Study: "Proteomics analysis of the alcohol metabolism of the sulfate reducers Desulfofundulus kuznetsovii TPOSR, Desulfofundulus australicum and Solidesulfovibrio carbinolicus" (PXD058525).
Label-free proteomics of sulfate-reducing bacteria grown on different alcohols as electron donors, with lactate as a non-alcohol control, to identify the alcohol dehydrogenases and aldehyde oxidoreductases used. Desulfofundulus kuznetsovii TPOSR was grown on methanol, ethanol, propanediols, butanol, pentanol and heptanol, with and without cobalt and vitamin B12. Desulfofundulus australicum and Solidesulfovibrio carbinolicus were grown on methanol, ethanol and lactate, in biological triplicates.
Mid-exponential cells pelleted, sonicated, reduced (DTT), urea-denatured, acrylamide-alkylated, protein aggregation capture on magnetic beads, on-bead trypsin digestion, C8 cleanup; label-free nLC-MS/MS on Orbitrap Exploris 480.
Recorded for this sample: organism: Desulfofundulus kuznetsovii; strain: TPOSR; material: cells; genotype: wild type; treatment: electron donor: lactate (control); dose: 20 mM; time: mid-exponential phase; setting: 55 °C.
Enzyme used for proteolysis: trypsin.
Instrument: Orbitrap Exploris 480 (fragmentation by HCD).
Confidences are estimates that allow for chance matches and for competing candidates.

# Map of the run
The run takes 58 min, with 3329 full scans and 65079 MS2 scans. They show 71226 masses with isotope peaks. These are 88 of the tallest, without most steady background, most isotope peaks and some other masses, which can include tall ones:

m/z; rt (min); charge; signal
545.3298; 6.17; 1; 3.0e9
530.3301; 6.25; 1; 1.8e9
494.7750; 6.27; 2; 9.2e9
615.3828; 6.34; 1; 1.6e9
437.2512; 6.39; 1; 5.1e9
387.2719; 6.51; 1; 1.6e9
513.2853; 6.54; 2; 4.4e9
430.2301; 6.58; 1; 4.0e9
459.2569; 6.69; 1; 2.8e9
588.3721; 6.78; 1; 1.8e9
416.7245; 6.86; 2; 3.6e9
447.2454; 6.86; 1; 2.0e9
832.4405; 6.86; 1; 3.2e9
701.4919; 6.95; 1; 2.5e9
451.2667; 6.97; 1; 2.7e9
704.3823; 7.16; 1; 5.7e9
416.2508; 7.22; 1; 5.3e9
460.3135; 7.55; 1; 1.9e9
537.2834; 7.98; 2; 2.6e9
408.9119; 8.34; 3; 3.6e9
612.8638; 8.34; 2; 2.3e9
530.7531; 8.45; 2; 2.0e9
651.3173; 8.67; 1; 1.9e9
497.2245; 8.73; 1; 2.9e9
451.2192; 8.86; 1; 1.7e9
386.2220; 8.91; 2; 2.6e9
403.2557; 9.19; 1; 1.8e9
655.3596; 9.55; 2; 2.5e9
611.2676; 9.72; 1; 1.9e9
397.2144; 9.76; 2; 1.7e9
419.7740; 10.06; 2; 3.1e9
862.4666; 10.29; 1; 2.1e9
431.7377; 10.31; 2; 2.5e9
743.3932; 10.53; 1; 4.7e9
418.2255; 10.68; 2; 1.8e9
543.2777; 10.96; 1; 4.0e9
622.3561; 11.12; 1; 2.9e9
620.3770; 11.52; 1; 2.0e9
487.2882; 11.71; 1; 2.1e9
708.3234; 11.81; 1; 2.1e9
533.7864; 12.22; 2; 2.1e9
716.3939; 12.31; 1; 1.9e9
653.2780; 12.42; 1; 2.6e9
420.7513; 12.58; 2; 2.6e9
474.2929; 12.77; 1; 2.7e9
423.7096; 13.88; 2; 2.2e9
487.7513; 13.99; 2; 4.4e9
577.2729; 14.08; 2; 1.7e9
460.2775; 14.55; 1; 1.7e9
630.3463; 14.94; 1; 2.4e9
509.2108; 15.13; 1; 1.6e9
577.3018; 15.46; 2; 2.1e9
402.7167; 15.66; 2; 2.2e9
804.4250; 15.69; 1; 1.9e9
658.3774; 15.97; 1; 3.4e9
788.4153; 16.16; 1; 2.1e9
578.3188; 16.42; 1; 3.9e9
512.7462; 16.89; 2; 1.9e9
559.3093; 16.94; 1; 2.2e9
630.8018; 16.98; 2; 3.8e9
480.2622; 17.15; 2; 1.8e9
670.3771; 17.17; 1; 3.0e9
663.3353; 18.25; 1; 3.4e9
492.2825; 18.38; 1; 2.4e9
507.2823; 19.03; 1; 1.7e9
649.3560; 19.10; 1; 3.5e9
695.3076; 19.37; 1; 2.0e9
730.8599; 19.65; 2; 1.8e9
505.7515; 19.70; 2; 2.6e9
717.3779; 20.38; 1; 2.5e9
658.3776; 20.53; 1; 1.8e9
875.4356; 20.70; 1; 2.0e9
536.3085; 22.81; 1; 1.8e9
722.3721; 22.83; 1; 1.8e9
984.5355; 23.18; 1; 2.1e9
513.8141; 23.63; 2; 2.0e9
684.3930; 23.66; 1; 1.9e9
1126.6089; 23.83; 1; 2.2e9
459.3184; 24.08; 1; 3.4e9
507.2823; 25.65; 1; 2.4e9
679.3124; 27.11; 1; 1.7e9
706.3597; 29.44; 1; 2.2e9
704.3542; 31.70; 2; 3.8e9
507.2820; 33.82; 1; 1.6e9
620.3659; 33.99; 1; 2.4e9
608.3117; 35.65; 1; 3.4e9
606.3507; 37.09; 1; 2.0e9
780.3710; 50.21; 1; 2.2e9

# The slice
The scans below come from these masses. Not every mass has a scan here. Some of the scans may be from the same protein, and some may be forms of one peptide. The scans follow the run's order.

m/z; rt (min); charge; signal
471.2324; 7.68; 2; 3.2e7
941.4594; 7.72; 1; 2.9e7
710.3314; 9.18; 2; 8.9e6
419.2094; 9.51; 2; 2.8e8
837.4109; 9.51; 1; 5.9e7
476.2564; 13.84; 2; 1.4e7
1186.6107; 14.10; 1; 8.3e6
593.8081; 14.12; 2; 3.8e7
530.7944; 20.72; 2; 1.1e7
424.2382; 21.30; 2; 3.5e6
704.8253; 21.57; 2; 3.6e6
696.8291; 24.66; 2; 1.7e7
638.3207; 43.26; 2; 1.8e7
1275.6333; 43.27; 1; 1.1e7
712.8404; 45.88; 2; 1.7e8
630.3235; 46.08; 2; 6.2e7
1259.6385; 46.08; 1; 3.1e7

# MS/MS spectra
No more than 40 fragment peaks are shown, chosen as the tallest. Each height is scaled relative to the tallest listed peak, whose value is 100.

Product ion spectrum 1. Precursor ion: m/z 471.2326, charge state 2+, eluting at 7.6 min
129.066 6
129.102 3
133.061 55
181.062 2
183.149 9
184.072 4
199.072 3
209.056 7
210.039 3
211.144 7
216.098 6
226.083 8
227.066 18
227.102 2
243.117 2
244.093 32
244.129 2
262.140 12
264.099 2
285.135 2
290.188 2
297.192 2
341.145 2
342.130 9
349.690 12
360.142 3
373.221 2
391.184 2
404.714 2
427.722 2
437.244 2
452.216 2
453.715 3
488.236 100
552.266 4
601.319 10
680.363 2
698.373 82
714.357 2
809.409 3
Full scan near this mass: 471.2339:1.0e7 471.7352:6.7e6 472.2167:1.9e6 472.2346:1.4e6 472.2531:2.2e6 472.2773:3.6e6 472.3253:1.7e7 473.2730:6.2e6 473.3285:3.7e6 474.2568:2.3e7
Assigned peaks: y4 (488.236); y6 (698.373); b2 (244.093); b2-NH3 (227.066); y2 (262.140); y6^2 (349.690); y5 (601.319); internal-PL-CO (183.149); internal-PED (342.130); b2-H2O (226.083); internal-PL (211.144); a2 (216.098); internal-PLPED (552.266); y1-H2O (129.102); y7-NH3 (809.409); internal-PE (227.102); y2-H2O (244.129); b3 (341.145); y6-H2O (680.363); y7-H2O^2 (404.714); y3 (391.184)
Candidates:
1. DQPLPEDK (confident)

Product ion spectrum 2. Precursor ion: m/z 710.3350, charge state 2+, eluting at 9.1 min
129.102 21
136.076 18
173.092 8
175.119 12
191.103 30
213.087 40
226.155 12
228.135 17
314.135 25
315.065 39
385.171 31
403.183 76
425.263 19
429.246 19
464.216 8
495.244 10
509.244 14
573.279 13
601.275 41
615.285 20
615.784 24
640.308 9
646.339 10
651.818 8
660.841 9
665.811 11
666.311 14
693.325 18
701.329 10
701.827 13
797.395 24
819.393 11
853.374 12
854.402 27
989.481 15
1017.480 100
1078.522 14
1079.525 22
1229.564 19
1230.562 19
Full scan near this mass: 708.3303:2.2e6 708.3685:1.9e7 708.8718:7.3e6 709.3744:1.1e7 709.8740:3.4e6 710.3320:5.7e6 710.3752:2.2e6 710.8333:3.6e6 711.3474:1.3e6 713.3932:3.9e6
Assigned peaks: b9 (1017.480); y4 (403.183); b5 (601.275); internal-PD (213.087); y4-H2O (385.171); y2 (191.103); internal-PDT (314.135); b7 (797.395); b11^2 M+1 (615.784); b11^2 (615.285); b11 M+1 (1230.562); b11 (1229.564); imm(Y) (136.076); a9 (989.481); b12^2 M+1 (666.311); b9^2 (509.244); precursor-H2O^2 M+1 (701.827); a5 (573.279); y8 (819.393); b12^2 (665.811); precursor-H2O^2 (701.329); y2-H2O (173.092); b4 (464.216)
Candidates:
1. YGKDHPVGYPDTA (confident)

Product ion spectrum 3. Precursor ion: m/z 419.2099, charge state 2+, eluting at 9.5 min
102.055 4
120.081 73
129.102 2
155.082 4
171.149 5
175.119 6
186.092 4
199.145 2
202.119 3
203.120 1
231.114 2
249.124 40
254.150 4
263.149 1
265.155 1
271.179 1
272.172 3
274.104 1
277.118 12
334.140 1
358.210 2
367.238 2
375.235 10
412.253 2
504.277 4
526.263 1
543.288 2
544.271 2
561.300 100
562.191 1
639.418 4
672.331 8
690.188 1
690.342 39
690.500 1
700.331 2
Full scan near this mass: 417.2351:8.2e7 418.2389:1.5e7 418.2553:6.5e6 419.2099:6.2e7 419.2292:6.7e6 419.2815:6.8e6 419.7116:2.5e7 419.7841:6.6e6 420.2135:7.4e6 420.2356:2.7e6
Assigned peaks: y5 (561.300); imm(F) (120.081); a2 (249.124); y6 (690.342); b2 (277.118); y3 (375.235); y6-H2O (672.331); y1 (175.119); imm(E) (102.055); y4 (504.277); y5-NH3 (544.271); y5-H2O (543.288); y3-NH3 (358.210); b3 (334.140); internal-GES (274.104); y2-NH3 (271.179)
Candidates:
1. FEGESIR (confident)

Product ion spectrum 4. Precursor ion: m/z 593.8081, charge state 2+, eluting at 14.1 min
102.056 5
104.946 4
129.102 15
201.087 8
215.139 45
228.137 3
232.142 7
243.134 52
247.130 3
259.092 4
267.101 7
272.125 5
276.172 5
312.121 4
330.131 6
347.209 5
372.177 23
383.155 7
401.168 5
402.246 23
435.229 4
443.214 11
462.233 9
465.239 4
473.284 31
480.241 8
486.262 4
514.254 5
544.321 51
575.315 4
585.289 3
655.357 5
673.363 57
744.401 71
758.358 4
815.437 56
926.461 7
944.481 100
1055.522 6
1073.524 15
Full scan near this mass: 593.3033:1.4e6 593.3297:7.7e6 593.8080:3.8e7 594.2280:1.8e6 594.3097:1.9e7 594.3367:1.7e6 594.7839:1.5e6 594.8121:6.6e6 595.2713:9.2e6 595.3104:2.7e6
Assigned peaks: y10 (944.481); y8 (744.401); y7 (673.363); y9 (815.437); b2 (243.134); y6 (544.321); a2 (215.139); y5 (473.284); y4 (402.246); b3 (372.177); y11 (1073.524); b4 (443.214); internal-EA (201.087); y10-H2O (926.461); y2 (232.142); internal-EEA (330.131); y11-H2O (1055.522); internal-EEAA (401.168); internal-EAA (272.125); imm(E) (102.056); y7-H2O (655.357); b5 (514.254); internal-EE (259.092); internal-EEA-H2O (312.121); precursor-NH3^2 (585.289)
Candidates:
1. LEEAAEAAGLGR (confident)

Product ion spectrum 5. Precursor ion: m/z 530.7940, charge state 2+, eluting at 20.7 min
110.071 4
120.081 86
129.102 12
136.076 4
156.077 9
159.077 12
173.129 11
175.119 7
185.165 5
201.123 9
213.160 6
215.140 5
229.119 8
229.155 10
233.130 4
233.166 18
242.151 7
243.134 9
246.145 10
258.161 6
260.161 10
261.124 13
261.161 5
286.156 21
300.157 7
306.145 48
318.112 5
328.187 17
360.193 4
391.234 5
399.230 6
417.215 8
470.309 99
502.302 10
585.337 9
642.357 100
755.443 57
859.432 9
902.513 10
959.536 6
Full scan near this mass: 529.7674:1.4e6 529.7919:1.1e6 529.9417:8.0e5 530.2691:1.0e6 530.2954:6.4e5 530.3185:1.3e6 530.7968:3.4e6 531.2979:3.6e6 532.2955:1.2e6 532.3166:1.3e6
Assigned peaks: y6 (642.357); y4 (470.309); imm(F) (120.081); y7 (755.443); b3 (306.145); internal-FI-CO (233.166); b2 (159.077); y8 (902.513); y5 (585.337); y1 (175.119); y9 (959.536); internal-FI (261.161)
Candidates:
1. TGFIGDPVVR (confident)

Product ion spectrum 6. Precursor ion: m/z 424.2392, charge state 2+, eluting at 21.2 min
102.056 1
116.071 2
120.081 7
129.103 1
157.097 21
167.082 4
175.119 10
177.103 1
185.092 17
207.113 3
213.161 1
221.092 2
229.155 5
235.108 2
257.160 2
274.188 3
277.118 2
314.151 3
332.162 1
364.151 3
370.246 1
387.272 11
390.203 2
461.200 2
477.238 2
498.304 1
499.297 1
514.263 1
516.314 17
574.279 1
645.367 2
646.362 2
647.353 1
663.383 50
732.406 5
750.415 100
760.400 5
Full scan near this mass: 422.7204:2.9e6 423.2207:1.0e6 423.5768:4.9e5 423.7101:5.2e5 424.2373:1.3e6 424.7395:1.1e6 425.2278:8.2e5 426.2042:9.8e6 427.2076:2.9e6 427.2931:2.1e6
Assigned peaks: y6 (750.415); y5 (663.383); a2 (157.097); y4 (516.314); b2 (185.092); y3 (387.272); y1 (175.119); imm(F) (120.081); y6-H2O (732.406); b2-H2O (167.082); internal-SFE (364.151); internal-SF-CO (207.113); b3-H2O (314.151); y2 (274.188); y2-NH3 (257.160); internal-FE (277.118); internal-SFEL (477.238); b4 (461.200); internal-SF (235.108); y5-H2O (645.367); y5-NH3 (646.362); internal-FEL (390.203); b3 (332.162); y4-H2O (498.304); y3-NH3 (370.246); imm(E) (102.056); internal-LV (213.161)
Candidates:
1. PSFELVR (confident)

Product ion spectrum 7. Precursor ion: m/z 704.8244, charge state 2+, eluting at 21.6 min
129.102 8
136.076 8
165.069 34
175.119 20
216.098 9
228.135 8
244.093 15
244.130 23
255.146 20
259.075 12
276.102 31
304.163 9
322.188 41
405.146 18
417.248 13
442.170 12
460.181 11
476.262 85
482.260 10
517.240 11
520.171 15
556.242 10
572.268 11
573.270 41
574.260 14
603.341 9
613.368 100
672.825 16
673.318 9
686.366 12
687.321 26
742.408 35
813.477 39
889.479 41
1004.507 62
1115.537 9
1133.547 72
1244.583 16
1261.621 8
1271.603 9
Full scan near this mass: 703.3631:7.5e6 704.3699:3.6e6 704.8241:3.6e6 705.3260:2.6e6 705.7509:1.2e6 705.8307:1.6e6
Assigned peaks: y5 (613.368); y9 (1133.547); y8 (1004.507); y7 (889.479); y6 (742.408); b2 (276.102); y1 (175.119); b3 (405.146); precursor-CH4SO^2 (672.825); y10-NH3 (1244.583); b4 (520.171); y3 (417.248); b2-NH3 (259.075); y2 (304.163); y9-H2O (1115.537); y10 (1261.621)
Candidates:
1. M[Oxidation]QEDFEPVLER (confident)

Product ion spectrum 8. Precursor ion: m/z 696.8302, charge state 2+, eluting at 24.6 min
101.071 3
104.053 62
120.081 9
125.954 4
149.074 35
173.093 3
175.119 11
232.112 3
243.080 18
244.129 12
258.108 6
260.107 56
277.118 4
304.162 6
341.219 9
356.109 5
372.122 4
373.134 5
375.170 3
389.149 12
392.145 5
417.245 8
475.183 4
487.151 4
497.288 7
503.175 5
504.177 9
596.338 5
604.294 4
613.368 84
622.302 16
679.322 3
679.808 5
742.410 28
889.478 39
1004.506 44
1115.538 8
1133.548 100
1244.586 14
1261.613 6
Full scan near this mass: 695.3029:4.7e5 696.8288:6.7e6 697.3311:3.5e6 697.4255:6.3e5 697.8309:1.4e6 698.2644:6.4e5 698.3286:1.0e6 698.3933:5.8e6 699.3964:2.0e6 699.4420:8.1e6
Compared with scan 7, this peptide measures about 15.99 Da lighter. Recurring here: that scan's y2, y3, y5, y6, y7, y8, y9 and y10. Moved by the same mass: scan 7's b2 to 260.107, b3 to 389.149, b4 to 504.177.
Assigned peaks: y9 (1133.548); y5 (613.368); imm(M) (104.053); b2 (260.107); y8 (1004.506); y7 (889.478); y6 (742.410); b2-NH3 (243.080); y10-H2O^2 (622.302); y10-NH3 (1244.586); b3 (389.149); y1 (175.119); b4 (504.177); imm(F) (120.081); y3 (417.245); y9-H2O (1115.538); y2 (304.162); y10 (1261.613); internal-QE (258.108); internal-QED (373.134); internal-EDF (392.145); y5-NH3 (596.338); b3-NH3 (372.122); internal-FE (277.118); b4-NH3 (487.151); a2 (232.112); imm(Q) (101.071)
Candidates:
1. MQEDFEPVLER (confident)

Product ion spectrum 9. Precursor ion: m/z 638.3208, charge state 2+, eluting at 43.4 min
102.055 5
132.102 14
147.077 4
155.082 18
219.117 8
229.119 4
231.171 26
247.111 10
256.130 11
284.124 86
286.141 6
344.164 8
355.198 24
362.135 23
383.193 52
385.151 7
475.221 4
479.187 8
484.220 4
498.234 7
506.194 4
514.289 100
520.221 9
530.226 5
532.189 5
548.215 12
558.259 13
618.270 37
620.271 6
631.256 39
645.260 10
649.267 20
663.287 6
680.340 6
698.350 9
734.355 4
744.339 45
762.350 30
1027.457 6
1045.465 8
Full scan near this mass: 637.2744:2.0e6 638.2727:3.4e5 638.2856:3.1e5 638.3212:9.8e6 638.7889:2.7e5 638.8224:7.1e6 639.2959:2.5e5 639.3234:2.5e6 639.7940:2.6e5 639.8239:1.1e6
Assigned peaks: y5 (514.289); internal-PGE (284.124); internal-PGEV (383.193); b6-H2O (744.339); b5-H2O (631.256); b6 (762.350); y2 (231.171); b3 (362.135); b5 (649.267); internal-PG (155.082); y1 (132.102); b4 (548.215); b2 (247.111); a4 (520.221); b6-CH4SO (698.350); b9 (1045.465); a2 (219.117); b9-H2O (1027.457); internal-GEV (286.141); imm(E) (102.055); b4-CH4SO (484.220); internal-EV (229.119); a6 (734.355)
Candidates:
1. M[Oxidation]VDWTIPGEVL (confident)

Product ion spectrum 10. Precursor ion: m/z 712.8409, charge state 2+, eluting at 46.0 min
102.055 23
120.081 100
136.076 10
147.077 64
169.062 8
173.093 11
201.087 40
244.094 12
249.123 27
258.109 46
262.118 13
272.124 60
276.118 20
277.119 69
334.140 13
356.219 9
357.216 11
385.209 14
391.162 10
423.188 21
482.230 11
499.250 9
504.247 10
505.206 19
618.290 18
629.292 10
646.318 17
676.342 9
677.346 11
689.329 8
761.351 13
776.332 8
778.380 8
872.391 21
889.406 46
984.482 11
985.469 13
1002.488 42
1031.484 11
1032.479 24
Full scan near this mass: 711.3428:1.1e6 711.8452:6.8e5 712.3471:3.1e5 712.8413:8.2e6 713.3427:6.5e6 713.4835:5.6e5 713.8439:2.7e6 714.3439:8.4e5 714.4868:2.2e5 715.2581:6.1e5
Assigned peaks: imm(F) (120.081); internal-FE (277.119); y2 (147.077); b3 (272.124); b8 (889.406); y3-H2O (258.109); b9 (1002.488); b2 (201.087); internal-FE-CO (249.123); imm(E) (102.055); y4 (423.188); y3 (276.118); internal-NFDQ (505.206); b6 (646.318); b4 (385.209); internal-FEG (334.140); internal-NF (262.118); b7 (761.351); b9-NH3 (985.469); internal-DQ (244.094); a4 (357.216); b5-NH3 (482.230); b9-H2O (984.482); a2 (173.093); internal-FDQ (391.162); internal-FDQI (504.247); b6-NH3 (629.292); b5 (499.250)
Candidates:
1. AEAINFDQIFEGA (confident)

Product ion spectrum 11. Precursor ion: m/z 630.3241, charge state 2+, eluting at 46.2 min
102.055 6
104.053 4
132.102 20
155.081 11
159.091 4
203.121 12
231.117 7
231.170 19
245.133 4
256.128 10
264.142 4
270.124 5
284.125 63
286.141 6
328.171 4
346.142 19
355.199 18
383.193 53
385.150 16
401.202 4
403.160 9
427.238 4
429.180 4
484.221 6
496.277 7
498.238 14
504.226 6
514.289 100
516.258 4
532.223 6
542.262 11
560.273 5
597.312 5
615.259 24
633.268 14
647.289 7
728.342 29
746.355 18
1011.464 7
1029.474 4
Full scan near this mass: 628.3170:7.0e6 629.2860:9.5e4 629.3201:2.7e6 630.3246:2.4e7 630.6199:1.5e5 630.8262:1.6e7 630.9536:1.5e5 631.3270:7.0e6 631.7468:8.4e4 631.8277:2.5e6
Compared with scan 9, the neutral mass is about 15.99 Da lighter. The peaks in common include scan 9's y1, y2 and y5. Shifted by that mass: that scan's b2 to 231.117, b3 to 346.142, b4 to 532.223, b5 to 633.268, b6 to 746.355.
Assigned peaks: y5 (514.289); internal-PGE (284.125); internal-PGEV (383.193); b6-H2O (728.342); b5-H2O (615.259); y1 (132.102); y2 (231.170); b3 (346.142); b6 (746.355); internal-DWT-H2O (385.150); b5 (633.268); a2 (203.121); internal-PG (155.081); internal-DWT (403.160); b9-H2O (1011.464); y5-H2O (496.277); b2 (231.117); a4 (504.226); imm(E) (102.055); b4 (532.223); internal-GEV (286.141); b9 (1029.474); imm(W) (159.091); imm(M) (104.053)
Candidates:
1. MVDWTIPGEVL (confident)

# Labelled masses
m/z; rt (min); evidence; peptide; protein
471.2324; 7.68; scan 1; DQPLPEDK; CO-methylating acetyl-CoA synthase (A0A1M6DN89)
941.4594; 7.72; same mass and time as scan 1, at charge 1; DQPLPEDK; CO-methylating acetyl-CoA synthase (A0A1M6DN89)
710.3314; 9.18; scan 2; YGKDHPVGYPDTA; CO-methylating acetyl-CoA synthase (A0A1M6DN89)
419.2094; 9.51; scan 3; FEGESIR; CO-methylating acetyl-CoA synthase (A0A1M6DN89)
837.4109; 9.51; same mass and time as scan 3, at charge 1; FEGESIR; CO-methylating acetyl-CoA synthase (A0A1M6DN89)
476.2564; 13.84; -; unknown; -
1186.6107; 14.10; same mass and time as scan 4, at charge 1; LEEAAEAAGLGR; a variant or close relative of CO-methylating acetyl-CoA synthase (A0A1M6DN89)
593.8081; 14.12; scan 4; LEEAAEAAGLGR; a variant or close relative of CO-methylating acetyl-CoA synthase (A0A1M6DN89)
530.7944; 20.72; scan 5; TGFIGDPVVR; CO-methylating acetyl-CoA synthase (A0A1M6DN89)
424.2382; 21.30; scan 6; PSFELVR; CO-methylating acetyl-CoA synthase (A0A1M6DN89)
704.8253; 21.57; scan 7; M[Oxidation]QEDFEPVLER; CO-methylating acetyl-CoA synthase (A0A1M6DN89)
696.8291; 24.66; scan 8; MQEDFEPVLER; CO-methylating acetyl-CoA synthase (A0A1M6DN89)
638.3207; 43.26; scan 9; M[Oxidation]VDWTIPGEVL; CO-methylating acetyl-CoA synthase (A0A1M6DN89)
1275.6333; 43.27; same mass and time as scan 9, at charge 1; M[Oxidation]VDWTIPGEVL; CO-methylating acetyl-CoA synthase (A0A1M6DN89)
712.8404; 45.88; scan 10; AEAINFDQIFEGA; CO-methylating acetyl-CoA synthase (A0A1M6DN89)
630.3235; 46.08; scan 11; MVDWTIPGEVL; CO-methylating acetyl-CoA synthase (A0A1M6DN89)
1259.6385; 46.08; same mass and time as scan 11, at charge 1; MVDWTIPGEVL; CO-methylating acetyl-CoA synthase (A0A1M6DN89)

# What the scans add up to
- Scans 1, 2, 3, 4, 5, 6, 7, 8, 9, 10 and 11: 9 peptides of CO-methylating acetyl-CoA synthase (SAMN02745219_00980, A0A1M6DN89, Desulfofundulus thermosubterraneus) or of its close relatives.